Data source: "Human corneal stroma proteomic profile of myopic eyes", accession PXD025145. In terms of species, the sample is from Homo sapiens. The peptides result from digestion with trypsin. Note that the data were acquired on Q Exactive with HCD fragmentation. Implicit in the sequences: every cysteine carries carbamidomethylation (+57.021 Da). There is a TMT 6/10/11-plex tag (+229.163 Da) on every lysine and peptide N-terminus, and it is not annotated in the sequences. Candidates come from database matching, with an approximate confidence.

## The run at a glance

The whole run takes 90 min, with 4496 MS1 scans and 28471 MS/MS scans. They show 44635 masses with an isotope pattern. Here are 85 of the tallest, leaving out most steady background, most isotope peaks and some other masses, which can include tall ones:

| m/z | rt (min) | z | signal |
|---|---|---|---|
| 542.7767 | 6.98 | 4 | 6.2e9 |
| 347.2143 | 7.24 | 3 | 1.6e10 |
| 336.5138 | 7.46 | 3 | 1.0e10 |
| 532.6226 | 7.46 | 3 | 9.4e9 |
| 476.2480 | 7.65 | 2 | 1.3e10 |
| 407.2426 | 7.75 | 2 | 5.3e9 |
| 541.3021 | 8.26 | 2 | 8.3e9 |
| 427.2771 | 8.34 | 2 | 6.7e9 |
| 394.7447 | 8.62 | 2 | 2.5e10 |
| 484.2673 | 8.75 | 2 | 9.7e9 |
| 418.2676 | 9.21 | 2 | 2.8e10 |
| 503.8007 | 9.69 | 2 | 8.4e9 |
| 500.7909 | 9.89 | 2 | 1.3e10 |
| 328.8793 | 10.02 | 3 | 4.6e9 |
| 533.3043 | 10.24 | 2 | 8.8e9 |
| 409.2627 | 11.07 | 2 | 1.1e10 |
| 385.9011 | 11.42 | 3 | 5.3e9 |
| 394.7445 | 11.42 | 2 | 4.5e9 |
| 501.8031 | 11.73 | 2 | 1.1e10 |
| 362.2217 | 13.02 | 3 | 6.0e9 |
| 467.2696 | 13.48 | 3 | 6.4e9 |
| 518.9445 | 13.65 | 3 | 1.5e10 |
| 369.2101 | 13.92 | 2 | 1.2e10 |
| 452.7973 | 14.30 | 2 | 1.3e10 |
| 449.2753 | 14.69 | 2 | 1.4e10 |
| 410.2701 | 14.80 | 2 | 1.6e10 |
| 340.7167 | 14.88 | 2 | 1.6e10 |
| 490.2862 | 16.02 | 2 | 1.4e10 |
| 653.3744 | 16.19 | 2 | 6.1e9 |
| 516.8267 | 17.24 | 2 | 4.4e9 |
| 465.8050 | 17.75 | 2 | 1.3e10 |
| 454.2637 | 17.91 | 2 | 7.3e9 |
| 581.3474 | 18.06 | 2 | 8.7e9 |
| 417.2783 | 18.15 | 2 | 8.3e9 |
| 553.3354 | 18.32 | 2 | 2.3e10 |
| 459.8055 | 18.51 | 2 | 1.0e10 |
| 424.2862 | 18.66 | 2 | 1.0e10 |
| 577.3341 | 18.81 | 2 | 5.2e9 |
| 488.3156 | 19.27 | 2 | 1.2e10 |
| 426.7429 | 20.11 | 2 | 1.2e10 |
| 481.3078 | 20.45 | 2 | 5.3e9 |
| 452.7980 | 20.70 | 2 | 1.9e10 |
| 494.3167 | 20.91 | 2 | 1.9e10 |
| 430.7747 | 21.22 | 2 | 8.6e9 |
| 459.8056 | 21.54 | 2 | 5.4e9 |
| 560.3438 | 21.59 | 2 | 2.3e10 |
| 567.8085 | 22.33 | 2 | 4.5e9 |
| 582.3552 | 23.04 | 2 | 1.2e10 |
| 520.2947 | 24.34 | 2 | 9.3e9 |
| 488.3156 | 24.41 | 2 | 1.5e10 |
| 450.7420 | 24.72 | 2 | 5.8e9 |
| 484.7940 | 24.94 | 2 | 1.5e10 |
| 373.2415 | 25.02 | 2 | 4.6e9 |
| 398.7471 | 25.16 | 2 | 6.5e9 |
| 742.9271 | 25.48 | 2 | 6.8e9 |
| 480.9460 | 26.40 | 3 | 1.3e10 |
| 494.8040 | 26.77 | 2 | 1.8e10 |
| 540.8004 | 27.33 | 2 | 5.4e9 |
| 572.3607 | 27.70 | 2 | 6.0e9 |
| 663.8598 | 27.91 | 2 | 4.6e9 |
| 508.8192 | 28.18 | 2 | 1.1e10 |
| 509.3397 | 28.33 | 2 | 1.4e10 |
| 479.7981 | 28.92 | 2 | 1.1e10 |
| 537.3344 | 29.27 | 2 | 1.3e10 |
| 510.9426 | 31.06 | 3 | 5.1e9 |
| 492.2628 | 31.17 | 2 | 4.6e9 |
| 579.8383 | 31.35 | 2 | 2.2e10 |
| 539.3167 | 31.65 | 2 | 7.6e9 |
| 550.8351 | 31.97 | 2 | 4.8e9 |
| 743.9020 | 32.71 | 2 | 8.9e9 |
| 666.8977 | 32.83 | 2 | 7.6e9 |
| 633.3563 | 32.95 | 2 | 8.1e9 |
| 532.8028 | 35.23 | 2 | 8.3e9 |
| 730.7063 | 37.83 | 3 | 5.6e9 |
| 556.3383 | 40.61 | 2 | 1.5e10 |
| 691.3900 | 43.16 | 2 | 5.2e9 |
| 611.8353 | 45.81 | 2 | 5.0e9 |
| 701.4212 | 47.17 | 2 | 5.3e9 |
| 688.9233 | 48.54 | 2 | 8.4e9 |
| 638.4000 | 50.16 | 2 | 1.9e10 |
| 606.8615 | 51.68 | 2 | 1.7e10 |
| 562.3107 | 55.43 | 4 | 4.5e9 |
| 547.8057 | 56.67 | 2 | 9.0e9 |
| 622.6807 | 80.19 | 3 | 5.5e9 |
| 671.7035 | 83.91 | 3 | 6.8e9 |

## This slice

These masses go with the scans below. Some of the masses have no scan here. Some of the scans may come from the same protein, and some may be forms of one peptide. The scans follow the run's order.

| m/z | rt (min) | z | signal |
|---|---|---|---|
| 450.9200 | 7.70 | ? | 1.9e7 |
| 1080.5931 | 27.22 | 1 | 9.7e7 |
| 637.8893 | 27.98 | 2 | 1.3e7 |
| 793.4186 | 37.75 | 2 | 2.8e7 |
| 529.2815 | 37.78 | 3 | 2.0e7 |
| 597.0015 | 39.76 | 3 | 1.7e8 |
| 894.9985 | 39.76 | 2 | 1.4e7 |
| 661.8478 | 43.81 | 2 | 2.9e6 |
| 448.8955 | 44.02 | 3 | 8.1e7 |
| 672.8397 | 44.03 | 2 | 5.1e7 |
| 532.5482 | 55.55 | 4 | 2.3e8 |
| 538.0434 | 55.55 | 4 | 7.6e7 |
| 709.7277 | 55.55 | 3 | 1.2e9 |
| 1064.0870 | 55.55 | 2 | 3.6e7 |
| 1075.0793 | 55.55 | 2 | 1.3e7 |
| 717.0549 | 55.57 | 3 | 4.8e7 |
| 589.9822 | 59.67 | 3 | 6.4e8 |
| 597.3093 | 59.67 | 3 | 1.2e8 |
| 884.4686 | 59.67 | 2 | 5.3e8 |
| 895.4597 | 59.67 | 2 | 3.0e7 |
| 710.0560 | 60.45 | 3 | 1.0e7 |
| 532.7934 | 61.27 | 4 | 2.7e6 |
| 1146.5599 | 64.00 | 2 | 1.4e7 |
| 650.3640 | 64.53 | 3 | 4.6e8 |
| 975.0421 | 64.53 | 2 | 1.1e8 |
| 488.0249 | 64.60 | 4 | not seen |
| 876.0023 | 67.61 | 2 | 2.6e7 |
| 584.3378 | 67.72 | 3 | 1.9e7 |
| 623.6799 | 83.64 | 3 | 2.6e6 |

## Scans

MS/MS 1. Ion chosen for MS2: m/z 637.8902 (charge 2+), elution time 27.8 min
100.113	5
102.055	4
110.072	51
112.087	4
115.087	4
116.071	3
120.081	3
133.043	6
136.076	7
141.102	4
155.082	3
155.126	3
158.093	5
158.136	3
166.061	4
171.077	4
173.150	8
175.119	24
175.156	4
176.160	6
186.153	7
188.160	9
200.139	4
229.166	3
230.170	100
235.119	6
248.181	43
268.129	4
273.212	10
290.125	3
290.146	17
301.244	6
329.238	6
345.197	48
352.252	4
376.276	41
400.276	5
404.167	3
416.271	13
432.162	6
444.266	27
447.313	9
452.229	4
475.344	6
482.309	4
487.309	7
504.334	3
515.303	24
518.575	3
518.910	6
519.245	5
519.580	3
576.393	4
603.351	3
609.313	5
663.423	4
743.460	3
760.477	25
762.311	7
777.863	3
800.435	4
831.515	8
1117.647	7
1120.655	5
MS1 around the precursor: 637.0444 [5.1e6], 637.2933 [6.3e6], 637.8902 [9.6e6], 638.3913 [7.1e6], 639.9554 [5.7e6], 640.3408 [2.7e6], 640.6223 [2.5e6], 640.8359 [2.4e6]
Identified fragments:
y1 +K 376.276
y2 +V 475.344
y3 +T 576.393
y4 +S 663.423
y5 +P 760.477
y6 +A 831.515
b1 +D 345.197
b2 +V 444.266
b3 +A 515.303
b6 +PST 800.435
a2 416.271
a3 487.309
intact tag 230.170
Peptide: DVAPSTVK [0.99]

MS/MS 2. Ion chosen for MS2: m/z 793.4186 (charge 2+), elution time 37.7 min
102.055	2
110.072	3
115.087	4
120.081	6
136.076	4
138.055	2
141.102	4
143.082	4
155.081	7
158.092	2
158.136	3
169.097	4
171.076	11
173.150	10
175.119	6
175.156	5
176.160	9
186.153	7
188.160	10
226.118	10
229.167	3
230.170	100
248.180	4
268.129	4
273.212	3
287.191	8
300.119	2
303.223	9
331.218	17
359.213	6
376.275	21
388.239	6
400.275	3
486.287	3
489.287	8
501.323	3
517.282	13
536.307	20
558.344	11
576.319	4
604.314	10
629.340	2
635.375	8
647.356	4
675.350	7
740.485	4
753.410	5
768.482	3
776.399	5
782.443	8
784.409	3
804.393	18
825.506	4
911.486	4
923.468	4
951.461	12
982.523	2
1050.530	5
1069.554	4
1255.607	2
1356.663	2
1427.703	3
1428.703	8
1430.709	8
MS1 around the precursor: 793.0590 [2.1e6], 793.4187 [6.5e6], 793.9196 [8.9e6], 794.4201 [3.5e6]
Identified fragments:
y1 +K 376.275
y2 +C 536.307
y3 +V 635.375
y4 +F 782.443
y5 +E 911.486
y6 +A 982.523
y7 +S 1069.554
b1 +T 331.218
b2 +G 388.239
b3 +E 517.282
b4 +S 604.314
b5 +A 675.350
b6 +E 804.393
b7 +F 951.461
b8 +V 1050.530
a1 303.223
a3 489.287
a4 576.319
a5 647.356
a6 776.399
a7 923.468
prec-H2O++ 784.409
imm. E 102.055
imm. F 120.081
intact tag 230.170
Peptide: TGESAEFVCK [0.99]

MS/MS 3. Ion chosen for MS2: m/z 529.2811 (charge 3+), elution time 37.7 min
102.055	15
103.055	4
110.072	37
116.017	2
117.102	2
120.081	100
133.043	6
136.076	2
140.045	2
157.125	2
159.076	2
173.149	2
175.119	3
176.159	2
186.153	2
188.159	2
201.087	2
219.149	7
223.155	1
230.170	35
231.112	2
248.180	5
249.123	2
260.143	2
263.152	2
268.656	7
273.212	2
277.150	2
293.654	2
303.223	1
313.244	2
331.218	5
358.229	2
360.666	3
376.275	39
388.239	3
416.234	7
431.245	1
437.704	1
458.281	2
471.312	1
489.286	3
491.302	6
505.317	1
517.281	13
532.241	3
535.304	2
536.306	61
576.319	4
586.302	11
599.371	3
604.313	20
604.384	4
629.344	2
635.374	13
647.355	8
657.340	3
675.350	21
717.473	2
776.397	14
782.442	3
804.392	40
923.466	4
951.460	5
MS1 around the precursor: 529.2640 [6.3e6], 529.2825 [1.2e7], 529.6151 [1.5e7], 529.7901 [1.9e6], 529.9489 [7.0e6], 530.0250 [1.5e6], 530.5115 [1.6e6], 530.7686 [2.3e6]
Same neutral mass as scan 2, at another charge and at about the same time. Recurring here: that scan's b4, b5, b6, b7, y1, y2, y3 and y4.
Identified fragments:
y1 +K 376.275
y2 +C 536.306
y2++ 268.656
y3 +V 635.374
y4 +F 782.442
b1 +T 331.218
b2 +G 388.239
b3 +E 517.281
b4 +S 604.313
b5 +A 675.350
b6 +E 804.392
b7 +F 951.460
y2-NH3++ 260.143
b4-H2O 586.302
b5-H2O 657.340
a1 303.223
a3 489.286
a4 576.319
a5 647.355
a6 776.397
a7 923.466
SA internal 159.076
AE internal 201.087
imm. E 102.055
imm. F 120.081
imm. C(cam) 133.043
intact tag 230.170
Peptide: TGESAEFVCK [0.99]

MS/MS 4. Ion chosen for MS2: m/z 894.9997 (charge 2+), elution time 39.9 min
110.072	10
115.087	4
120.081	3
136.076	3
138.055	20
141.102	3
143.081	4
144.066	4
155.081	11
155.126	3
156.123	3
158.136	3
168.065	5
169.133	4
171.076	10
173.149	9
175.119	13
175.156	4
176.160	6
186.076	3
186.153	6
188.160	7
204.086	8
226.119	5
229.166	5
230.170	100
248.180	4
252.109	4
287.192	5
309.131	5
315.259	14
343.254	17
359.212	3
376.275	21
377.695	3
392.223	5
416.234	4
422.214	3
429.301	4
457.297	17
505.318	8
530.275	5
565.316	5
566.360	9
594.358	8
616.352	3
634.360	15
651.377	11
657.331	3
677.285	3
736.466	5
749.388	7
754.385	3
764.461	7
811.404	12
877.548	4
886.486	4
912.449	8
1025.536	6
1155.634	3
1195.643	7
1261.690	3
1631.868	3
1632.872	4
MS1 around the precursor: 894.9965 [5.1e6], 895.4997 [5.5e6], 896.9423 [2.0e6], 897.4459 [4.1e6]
Identified fragments:
y1 +K 376.275
y2 +E 505.318
y3 +E 634.360
y4 +D 749.388
y5 +Y 912.449
y6 +L 1025.536
y8 +GI 1195.643
b1 +I 343.254
b2 +N 457.297
b3 +H 594.358
b4 +G 651.377
b5 +I 764.461
b6 +L 877.548
b8 +YD 1155.634
y3-H2O 616.352
a1 315.259
a2 429.301
a3 566.360
a5 736.466
prec-NH3++ 886.486
NHG internal 309.131
NHGI internal 422.214
imm. H 110.072
imm. Y 136.076
intact tag 230.170
Peptide: INHGILYDEEK [0.99]

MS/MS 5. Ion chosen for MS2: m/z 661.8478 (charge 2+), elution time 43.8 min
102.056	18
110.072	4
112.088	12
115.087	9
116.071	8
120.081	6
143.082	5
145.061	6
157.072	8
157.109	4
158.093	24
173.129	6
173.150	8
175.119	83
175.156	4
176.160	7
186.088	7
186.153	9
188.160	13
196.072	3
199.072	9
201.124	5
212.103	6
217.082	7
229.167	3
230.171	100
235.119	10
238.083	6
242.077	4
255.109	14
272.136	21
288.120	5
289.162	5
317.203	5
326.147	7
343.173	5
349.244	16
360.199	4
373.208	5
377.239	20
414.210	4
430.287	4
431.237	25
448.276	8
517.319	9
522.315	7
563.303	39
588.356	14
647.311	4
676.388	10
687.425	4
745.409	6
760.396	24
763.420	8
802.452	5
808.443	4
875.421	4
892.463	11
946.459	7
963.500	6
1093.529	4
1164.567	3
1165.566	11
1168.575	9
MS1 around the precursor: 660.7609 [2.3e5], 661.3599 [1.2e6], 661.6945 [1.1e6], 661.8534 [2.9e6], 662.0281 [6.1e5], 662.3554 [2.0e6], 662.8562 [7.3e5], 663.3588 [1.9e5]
Identified fragments:
y1 +R 175.119
y2 +N 289.162
y3 +A 360.199
y4 +A 431.237
y6 +SE 647.311
y7 +L 760.396
y8 +D 875.421
y9 +A 946.459
b1 +F 377.239
b2 +A 448.276
b3 +D 563.303
b4 +L 676.388
b5 +S 763.420
b6 +E 892.463
b7 +A 963.500
y1-H2O 157.109
y1-NH3 158.093
y2-NH3 272.136
y3-NH3 343.173
y4-NH3 414.210
b5-H2O 745.409
a1 349.244
AA-CO internal 115.087
AA internal 143.082
LS-CO internal 173.129
AN internal 186.088
SE-H2O internal 199.072
LS internal 201.124
SE internal 217.082
SEA internal 288.120
imm. E 102.056
imm. R-NH3 112.088
imm. F 120.081
intact tag 230.171
Peptide: FADLSEAANR [0.99]

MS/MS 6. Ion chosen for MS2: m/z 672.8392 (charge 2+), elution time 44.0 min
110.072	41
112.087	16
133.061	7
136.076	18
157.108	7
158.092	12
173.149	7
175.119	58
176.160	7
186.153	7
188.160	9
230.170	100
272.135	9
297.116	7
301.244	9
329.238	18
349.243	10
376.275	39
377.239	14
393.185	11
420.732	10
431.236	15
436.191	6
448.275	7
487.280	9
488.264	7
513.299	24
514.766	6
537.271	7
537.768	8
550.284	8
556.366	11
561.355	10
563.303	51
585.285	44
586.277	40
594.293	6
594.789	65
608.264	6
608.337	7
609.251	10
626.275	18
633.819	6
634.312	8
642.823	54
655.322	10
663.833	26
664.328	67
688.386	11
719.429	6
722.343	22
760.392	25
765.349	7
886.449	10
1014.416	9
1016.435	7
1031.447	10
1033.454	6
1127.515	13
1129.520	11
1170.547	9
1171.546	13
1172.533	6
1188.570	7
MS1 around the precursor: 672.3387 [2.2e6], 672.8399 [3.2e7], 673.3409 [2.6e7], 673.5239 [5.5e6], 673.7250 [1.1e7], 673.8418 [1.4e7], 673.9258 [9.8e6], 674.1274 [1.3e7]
Relative to scan 5, the neutral mass is about 21.98 Da heavier. The peaks in common include scan 5's b1, b2, b3, y1 and y4.
Identified fragments:
y1 +R 175.119
y4 +AAN 431.236
b1 +F 377.239
b2 +A 448.275
b3 +D 563.303
y1-H2O 157.108
y1-NH3 158.092
y2-NH3 272.135
y7-NH3 765.349
a1 349.243
prec-H2O++ 663.833
prec-NH3++ 664.328
imm. R-NH3 112.087
intact tag 230.170
Peptide: FADLSEAANR with a sodium ion in place of a proton (+21.982 Da) (unlocalised) [0.90]

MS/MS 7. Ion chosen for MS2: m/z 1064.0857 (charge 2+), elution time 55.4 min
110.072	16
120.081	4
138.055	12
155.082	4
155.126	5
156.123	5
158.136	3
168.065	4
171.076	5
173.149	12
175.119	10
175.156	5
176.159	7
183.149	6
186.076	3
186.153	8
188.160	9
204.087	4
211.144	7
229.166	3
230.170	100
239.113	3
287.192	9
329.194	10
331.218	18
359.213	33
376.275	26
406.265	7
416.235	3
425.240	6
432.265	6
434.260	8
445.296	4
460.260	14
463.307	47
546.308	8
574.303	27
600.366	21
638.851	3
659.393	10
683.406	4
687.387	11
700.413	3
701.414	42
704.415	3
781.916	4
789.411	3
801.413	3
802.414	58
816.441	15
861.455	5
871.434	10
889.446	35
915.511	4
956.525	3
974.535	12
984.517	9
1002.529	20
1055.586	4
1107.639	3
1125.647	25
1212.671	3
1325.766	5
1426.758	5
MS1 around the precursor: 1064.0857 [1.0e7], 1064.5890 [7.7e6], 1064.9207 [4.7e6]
Identified fragments:
y1 +K 376.275
y2 +S 463.307
y3 +H 600.366
y4 +T 701.414
y5 +D 816.441
y6 +V 915.511
y8 +PL 1125.647
y10 +SL 1325.766
b1 +E 359.213
b2 +T 460.260
b3 +N 574.303
b4 +L 687.387
b5 +D 802.414
b6 +S 889.446
b7 +L 1002.529
b9 +PL 1212.671
b11 +VD 1426.758
y2-H2O 445.296
y4-H2O 683.406
y8-H2O 1107.639
b6-H2O 871.434
b7-H2O 984.517
a1 331.218
a2 432.265
a3 546.308
a4 659.393
a6 861.455
a7 974.535
LP-CO internal 183.149
LP internal 211.144
TH internal 239.113
PLVD internal 425.240
imm. H 110.072
intact tag 230.170
Peptide: ETNLDSLPLVDTHSK [0.99]

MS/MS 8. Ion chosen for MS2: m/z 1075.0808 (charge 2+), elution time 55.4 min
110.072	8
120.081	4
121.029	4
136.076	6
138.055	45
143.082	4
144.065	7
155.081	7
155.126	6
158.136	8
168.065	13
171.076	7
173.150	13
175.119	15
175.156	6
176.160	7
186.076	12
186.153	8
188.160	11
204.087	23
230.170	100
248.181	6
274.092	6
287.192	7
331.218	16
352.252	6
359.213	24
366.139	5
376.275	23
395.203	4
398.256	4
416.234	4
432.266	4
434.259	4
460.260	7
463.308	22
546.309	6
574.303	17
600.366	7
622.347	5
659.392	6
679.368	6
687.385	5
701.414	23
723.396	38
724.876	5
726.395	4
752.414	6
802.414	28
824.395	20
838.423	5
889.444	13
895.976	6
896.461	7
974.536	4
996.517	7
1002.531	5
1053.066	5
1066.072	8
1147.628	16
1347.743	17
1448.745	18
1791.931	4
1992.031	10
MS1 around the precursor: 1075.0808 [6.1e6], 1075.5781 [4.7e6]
Against scan 7, this peptide measures about 21.99 Da heavier. The peaks in common include scan 7's b4, b5, b6, b7, y1, y2, y3 and y4. Shifted by that mass: that scan's b11 to 1448.745, y5 to 838.423, y8 to 1147.628, y10 to 1347.743.
Identified fragments:
y1 +K 376.275
y2 +S 463.308
y3 +H 600.366
y4 +T 701.414
y5 +D(+21.98) 838.423
y8 +PLV 1147.628
y10 +SL 1347.743
y14++ 895.976
b1 +E 359.213
b2 +T 460.260
b3 +N 574.303
b4 +L 687.385
b5 +D 802.414
b6 +S 889.444
b7 +L 1002.531
b11 1448.745
y9-NH3++ 622.347
a1 331.218
a2 432.266
a3 546.309
a4 659.392
a7 974.536
prec-H2O++ 1066.072
imm. H 110.072
intact tag 230.170
Peptide: ETNLDSLPLVDTHSK with a sodium ion in place of a proton (+21.982 Da); the site is not settled [0.90]

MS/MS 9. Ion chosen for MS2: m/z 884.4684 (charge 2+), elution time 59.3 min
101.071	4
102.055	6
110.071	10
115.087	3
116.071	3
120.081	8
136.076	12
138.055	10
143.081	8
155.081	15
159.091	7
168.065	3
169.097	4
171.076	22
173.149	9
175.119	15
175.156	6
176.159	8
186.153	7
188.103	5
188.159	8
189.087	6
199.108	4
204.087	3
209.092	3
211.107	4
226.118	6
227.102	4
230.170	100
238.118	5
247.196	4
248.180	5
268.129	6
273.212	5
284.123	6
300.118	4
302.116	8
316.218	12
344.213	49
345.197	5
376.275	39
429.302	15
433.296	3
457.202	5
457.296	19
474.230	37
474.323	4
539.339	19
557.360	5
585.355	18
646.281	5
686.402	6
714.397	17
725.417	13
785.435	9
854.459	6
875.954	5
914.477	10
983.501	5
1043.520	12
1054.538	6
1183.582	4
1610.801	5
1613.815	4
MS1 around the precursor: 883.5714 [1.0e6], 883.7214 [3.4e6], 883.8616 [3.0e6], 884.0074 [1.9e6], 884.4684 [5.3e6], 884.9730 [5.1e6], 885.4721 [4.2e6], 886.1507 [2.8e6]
Identified fragments:
y1 +K 376.275
y2 +Y 539.339
y3 +W 725.417
y4 +E 854.459
y5 +E 983.501
y6 +A 1054.538
y7 +E 1183.582
b1 +N 344.213
b2 +L 457.296
b3 +Q 585.355
b4 +E 714.397
b5 +A 785.435
b6 +E 914.477
b7 +E 1043.520
a1 316.218
a2 429.302
a3 557.360
a4 686.402
prec-NH3++ 875.954
imm. Q 101.071
imm. E 102.055
imm. Y 136.076
imm. W 159.091
intact tag 230.170
Peptide: NLQEAEEWYK [0.99]

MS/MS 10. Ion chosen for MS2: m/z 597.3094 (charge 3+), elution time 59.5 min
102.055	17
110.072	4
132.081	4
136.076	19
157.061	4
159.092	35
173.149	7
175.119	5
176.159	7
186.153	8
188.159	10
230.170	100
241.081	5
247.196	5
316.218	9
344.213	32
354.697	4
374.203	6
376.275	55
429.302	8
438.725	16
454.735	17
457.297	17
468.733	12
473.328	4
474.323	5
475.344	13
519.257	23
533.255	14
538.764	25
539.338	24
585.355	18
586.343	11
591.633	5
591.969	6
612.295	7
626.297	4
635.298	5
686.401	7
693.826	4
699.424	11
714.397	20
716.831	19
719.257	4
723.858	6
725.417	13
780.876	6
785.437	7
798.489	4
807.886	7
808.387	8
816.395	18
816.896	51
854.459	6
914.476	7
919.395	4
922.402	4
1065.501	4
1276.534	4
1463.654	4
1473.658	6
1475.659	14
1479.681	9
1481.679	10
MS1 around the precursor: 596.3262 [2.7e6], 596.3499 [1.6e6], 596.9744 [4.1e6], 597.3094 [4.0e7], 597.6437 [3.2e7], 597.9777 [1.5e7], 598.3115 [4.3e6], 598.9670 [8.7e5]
Compared with scan 9, this peptide measures about 21.98 Da heavier. The peaks in common include that scan's b2, b3, b4, b5, b6, y1, y2 and y3. Moved by the same mass: that scan's b7 to 1065.501.
Identified fragments:
y1 +K 376.275
y2 +Y 539.338
y3 +W 725.417
y4++ +E(+21.98) 438.725
y6++ +AE 538.764
y9++ +LQE 723.858
b1 +N 344.213
b2 +L 457.297
b3 +Q 585.355
b4 +E 714.397
b5 +A 785.437
b6 +E 914.476
b7 +E(+21.98) 1065.501
y3-NH3++ 354.697
a1 316.218
a2 429.302
a4 686.401
prec-NH3+++ 591.633
imm. E 102.055
imm. Y 136.076
imm. W 159.092
intact tag 230.170
prec-NH3+++ 13C 591.969
Peptide: NLQEAEEWYK with a sodium ion in place of a proton (+21.982 Da); the site is not settled [0.90]

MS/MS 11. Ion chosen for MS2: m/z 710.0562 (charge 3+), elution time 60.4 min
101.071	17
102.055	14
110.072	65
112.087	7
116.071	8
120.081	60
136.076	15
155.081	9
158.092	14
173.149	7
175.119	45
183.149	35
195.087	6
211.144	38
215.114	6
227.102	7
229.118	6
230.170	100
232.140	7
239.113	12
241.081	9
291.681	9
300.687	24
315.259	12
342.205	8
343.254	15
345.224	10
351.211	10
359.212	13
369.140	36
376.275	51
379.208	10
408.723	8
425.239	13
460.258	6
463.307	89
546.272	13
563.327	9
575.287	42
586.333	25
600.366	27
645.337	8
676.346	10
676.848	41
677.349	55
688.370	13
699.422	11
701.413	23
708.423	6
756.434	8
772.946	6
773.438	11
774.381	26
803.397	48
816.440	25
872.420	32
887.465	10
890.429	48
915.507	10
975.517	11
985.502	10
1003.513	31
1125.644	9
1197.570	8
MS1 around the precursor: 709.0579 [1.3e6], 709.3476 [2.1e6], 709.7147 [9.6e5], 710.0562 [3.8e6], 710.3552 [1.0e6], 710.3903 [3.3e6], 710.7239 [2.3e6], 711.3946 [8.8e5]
Relative to scan 7, this peptide measures about 0.99 Da heavier. Recurring here: scan 7's b2, y1, y2, y3, y4, y5, y6 and y8. Moved by the same mass: that scan's b3 to 575.287, b4 to 688.370, b5 to 803.397, b6 to 890.429, b7 to 1003.513.
Identified fragments:
y1 +K 376.275
y2 +S 463.307
y3 +H 600.366
y3++ 300.687
y4 +T 701.413
y4++ 351.211
y5 +D 816.440
y5++ 408.723
y6 +V 915.507
y8 +PL 1125.644
y8++ 563.327
b1 +E 359.212
b2 +T 460.258
b3 +N(+0.98) 575.287
b4 +L 688.370
b5 +D 803.397
b6 +S 890.429
b7 +L 1003.513
y3-H2O++ 291.681
y4-H2O++ 342.205
b6-H2O 872.420
b7-H2O 985.502
a7 975.517
LP-CO internal 183.149
LP internal 211.144
N(+0.98)L internal 229.118
TH internal 239.113
PLVD internal 425.239
imm. E 102.055
imm. H 110.072
intact tag 230.170
Peptide: ETN(+0.98)LDSLPLVDTHSK [0.99]

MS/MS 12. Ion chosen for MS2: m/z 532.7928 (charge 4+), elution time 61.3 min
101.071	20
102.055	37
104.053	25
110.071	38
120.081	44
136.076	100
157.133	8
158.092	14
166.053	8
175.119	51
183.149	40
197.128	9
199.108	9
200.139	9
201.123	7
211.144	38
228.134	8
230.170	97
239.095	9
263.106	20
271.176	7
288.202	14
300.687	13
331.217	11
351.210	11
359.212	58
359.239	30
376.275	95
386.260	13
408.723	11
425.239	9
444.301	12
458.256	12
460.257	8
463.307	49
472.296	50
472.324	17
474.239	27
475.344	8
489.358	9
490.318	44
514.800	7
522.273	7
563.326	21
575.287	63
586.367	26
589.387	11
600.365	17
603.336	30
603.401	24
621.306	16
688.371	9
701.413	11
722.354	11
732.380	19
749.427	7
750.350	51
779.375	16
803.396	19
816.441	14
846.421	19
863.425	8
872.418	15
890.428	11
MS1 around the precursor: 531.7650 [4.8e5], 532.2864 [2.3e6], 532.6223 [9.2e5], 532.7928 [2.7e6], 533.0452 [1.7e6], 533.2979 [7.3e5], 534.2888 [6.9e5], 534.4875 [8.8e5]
The same neutral mass as scan 11, at another charge. The peaks in common include scan 11's y2, y3, y3++, y4, y4++, y5, y5++ and y8++.
Identified fragments:
y1 +K 376.275
y2 +S 463.307
y3 +H 600.365
y3++ 300.687
y4 +T 701.413
y4++ 351.210
y5 +D 816.441
y5++ 408.723
y6++ +V 458.256
y7++ +L 514.800
y8++ +P 563.326
b1 +E 359.212
b2 +T 460.257
b3 +N(+0.98) 575.287
b4 +L 688.371
b5 +D 803.396
b6 +S 890.428
b6-H2O 872.418
a1 331.217
PLVD internal 425.239
imm. E 102.055
imm. H 110.071
intact tag 230.170
Peptide: ETN(+0.98)LDSLPLVDTHSK [0.99]

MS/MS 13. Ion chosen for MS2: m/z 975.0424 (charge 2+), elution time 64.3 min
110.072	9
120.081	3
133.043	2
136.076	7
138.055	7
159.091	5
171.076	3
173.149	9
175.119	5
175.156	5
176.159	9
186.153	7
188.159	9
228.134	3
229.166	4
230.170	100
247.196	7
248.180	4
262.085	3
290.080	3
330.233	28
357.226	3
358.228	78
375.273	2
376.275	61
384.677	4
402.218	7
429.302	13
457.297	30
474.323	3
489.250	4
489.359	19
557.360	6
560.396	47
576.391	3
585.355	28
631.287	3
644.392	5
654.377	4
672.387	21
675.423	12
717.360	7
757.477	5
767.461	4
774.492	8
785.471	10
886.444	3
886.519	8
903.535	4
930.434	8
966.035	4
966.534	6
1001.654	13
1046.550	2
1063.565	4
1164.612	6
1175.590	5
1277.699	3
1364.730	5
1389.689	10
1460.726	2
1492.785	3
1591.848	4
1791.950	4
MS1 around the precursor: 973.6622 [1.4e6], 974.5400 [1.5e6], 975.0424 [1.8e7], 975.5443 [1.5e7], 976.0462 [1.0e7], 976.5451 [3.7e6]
Identified fragments:
y1 +K 376.275
y2 +L 489.359
y3 +A 560.396
y4 +D 675.423
y5 +V 774.492
y6 +E 903.535
y7 +C 1063.565
y8 +T 1164.612
y9 +L 1277.699
y10 +S 1364.730
y11 +Q 1492.785
y12 +V 1591.848
b1 +Q 358.228
b2 +V 457.297
b3 +Q 585.355
b4 +S 672.387
b5 +L 785.471
b6 +T 886.519
b7 +C 1046.550
b8 +E 1175.590
b10 +VD 1389.689
b11 +A 1460.726
b4-H2O 654.377
b5-H2O 767.461
a1 330.233
a2 429.302
a3 557.360
a4 644.392
a5 757.477
prec-H2O++ 966.035
prec-NH3++ 966.534
VQ internal 228.134
TC internal 262.085
CE internal 290.080
imm. C(cam) 133.043
intact tag 230.170
Peptide: QVQSLTCEVDALK [0.99]

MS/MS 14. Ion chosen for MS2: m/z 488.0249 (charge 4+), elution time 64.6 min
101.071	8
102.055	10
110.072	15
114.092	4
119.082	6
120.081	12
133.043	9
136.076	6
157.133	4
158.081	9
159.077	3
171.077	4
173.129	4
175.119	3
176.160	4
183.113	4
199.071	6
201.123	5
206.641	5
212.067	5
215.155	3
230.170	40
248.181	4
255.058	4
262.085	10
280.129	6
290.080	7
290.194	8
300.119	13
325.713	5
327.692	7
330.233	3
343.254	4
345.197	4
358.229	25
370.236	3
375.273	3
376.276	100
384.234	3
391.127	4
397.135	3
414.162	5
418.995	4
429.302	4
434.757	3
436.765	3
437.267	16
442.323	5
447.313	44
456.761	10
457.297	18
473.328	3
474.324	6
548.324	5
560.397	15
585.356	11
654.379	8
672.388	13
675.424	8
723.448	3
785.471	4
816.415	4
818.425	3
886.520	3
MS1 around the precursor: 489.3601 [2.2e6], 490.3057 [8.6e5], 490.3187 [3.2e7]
Same neutral mass as scan 13, in a different charge state and at about the same time. Shared peaks include that scan's b2, b3, b4, b5, b6, y1, y3 and y4.
Identified fragments:
y1 +K 376.276
y3 +AL 560.397
y4 +D 675.424
b1 +Q 358.229
b2 +V 457.297
b3 +Q 585.356
b4 +S 672.388
b5 +L 785.471
b6 +T 886.520
b4-H2O 654.379
a1 330.233
a2 429.302
TCE internal 391.127
imm. Q 101.071
imm. E 102.055
imm. C(cam) 133.043
intact tag 230.170
Peptide: QVQSLTCEVDALK [0.90]; else QVQSLTCEVDLAK [0.05]
Two adjacent residues could be the other way round.

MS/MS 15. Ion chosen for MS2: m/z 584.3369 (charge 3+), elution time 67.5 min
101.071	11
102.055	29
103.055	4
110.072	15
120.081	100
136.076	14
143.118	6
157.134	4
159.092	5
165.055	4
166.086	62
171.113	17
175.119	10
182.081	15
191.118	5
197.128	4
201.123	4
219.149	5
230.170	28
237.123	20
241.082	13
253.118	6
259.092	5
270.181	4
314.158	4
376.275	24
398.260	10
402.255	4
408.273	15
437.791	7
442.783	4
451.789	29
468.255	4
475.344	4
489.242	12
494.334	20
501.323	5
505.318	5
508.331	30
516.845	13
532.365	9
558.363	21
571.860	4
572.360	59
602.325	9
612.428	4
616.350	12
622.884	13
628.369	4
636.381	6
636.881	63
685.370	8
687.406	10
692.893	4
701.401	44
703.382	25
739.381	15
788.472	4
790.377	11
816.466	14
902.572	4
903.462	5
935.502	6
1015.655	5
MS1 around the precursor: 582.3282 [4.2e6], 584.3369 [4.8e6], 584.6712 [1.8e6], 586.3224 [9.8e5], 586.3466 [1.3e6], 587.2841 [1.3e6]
Identified fragments:
y1 +F 166.086
y2 +A 237.123
b3++ +KVE 408.273
b4 +S 902.572
b4++ 451.789
b5 +L 1015.655
b5++ 508.331
b6++ +Q 572.360
b7++ +E 636.881
b8++ +E 701.401
b4-H2O++ 442.783
b7-NH3++ 628.369
b8-NH3++ 692.893
SL internal 201.123
EE-H2O internal 241.082
EE internal 259.092
imm. Q 101.071
imm. E 102.055
imm. F 120.081
intact tag 230.170
Peptide: KVESLQEEIAF [0.99]

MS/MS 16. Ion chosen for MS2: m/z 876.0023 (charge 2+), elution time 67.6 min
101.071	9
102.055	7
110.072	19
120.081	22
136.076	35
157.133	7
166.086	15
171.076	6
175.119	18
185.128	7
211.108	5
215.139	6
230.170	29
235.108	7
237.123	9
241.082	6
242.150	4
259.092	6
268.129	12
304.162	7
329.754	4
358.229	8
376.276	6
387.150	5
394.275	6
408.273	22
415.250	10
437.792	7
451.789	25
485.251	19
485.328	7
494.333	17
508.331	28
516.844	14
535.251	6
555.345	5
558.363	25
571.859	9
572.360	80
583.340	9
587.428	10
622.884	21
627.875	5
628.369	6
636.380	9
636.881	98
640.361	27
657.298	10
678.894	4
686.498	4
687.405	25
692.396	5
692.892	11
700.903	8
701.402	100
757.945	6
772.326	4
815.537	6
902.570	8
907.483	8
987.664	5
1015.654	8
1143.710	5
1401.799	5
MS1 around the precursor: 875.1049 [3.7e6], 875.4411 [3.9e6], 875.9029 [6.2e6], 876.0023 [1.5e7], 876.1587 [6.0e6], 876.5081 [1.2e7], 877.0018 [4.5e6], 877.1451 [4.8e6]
The same neutral mass as scan 15, at another charge and at about the same time. The peaks in common include scan 15's b4, b5, b5++, b6++, b7++, b8++, y1 and y2.
Identified fragments:
y1 +F 166.086
y2 +A 237.123
b1 +K 587.428
b2 +V 686.498
b3 +E 815.537
b4 +S 902.570
b5 +L 1015.654
b5++ 508.331
b6 +Q 1143.710
b6++ 572.360
b7++ +E 636.881
b8 +E 1401.799
b8++ 701.402
b9++ +I 757.945
b7-H2O++ 627.875
b7-NH3++ 628.369
b8-H2O++ 692.396
b8-NH3++ 692.892
a5 987.664
IA-CO internal 157.133
IA internal 185.128
EE-H2O internal 241.082
LQ internal 242.150
EE internal 259.092
QEE internal 387.150
imm. Q 101.071
imm. E 102.055
imm. F 120.081
intact tag 230.170
Peptide: KVESLQEEIAF [0.99]

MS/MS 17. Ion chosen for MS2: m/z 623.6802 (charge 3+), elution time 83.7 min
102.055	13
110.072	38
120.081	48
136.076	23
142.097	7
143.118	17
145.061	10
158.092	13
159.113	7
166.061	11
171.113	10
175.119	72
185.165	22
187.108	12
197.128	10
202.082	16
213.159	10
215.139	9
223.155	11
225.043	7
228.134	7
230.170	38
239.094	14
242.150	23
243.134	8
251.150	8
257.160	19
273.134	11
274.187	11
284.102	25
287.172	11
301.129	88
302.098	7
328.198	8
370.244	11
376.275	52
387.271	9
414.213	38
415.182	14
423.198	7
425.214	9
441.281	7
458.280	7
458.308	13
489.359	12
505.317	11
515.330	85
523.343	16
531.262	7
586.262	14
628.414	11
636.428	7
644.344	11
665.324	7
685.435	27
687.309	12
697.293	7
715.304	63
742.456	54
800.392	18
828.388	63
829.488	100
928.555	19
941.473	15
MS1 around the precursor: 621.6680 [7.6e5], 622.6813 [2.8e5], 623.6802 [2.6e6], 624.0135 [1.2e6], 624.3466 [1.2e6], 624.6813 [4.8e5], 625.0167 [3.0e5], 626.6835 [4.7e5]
Identified fragments: -
Peptide: unknown

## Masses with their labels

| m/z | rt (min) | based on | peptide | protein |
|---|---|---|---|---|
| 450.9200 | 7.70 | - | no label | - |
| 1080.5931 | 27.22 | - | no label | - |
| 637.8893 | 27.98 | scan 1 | DVAPSTVK | MAP4 |
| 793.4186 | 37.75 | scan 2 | TGESAEFVCK | CFHR1 |
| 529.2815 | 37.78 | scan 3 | TGESAEFVCK | CFHR1 |
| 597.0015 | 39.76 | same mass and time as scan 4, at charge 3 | INHGILYDEEK | CFHR1 (or a close relative) |
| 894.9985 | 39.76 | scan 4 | INHGILYDEEK | CFHR1 (or a close relative) |
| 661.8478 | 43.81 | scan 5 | FADLSEAANR | VIM |
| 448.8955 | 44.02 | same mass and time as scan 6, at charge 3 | FADLSEAANR and a sodium ion in place of a proton (+21.982 Da), position not fixed by the fragments | VIM |
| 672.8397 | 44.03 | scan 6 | FADLSEAANR with a sodium ion in place of a proton (+21.982 Da) (unlocalised) | VIM |
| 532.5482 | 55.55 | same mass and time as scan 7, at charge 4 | ETNLDSLPLVDTHSK | VIM |
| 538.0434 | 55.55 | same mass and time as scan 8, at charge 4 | ETNLDSLPLVDTHSK and a sodium ion in place of a proton (+21.982 Da), position not fixed by the fragments | VIM |
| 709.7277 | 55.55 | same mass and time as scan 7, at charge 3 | ETNLDSLPLVDTHSK | VIM |
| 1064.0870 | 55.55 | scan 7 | ETNLDSLPLVDTHSK | VIM |
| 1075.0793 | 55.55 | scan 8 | ETNLDSLPLVDTHSK with a sodium ion in place of a proton (+21.982 Da) (unlocalised) | VIM |
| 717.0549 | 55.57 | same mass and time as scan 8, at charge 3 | ETNLDSLPLVDTHSK with a sodium ion in place of a proton (+21.982 Da); the site is not settled | VIM |
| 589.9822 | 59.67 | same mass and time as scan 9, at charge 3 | NLQEAEEWYK | VIM (or a close relative) |
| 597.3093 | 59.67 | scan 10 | NLQEAEEWYK with a sodium ion in place of a proton (+21.982 Da) (unlocalised) | VIM (or a close relative) |
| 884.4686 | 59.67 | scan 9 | NLQEAEEWYK | VIM (or a close relative) |
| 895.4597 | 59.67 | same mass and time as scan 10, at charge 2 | NLQEAEEWYK and a sodium ion in place of a proton (+21.982 Da), position not fixed by the fragments | VIM (or a close relative) |
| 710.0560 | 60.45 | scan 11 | ETN(+0.98)LDSLPLVDTHSK | VIM |
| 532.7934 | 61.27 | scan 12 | ETN(+0.98)LDSLPLVDTHSK | VIM |
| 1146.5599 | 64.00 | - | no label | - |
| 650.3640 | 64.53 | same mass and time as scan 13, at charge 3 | QVQSLTCEVDALK | VIM |
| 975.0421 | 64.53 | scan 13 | QVQSLTCEVDALK | VIM |
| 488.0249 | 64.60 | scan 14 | QVQSLTCEVDALK | VIM |
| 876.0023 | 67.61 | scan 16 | KVESLQEEIAF | VIM |
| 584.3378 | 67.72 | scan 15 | KVESLQEEIAF | VIM |
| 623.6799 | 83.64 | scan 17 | no label | - |

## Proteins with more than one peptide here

- Scans 2, 3 and 4: 2 peptides of Complement factor H-related protein 1 (CFHR1, Q03591). These scans cover residues 28-38 and 292-301 of its 330 residues. 1 of the peptides could also come from a close relative.
- Scans 5, 6, 7, 8, 9, 10, 11, 12, 13, 14, 15 and 16: 5 peptides of Vimentin (VIM, P08670). These scans cover residues 223-233, 283-292, 295-304, 322-334 and 425-439 of its 466 residues. 1 of the peptides could also come from a close relative.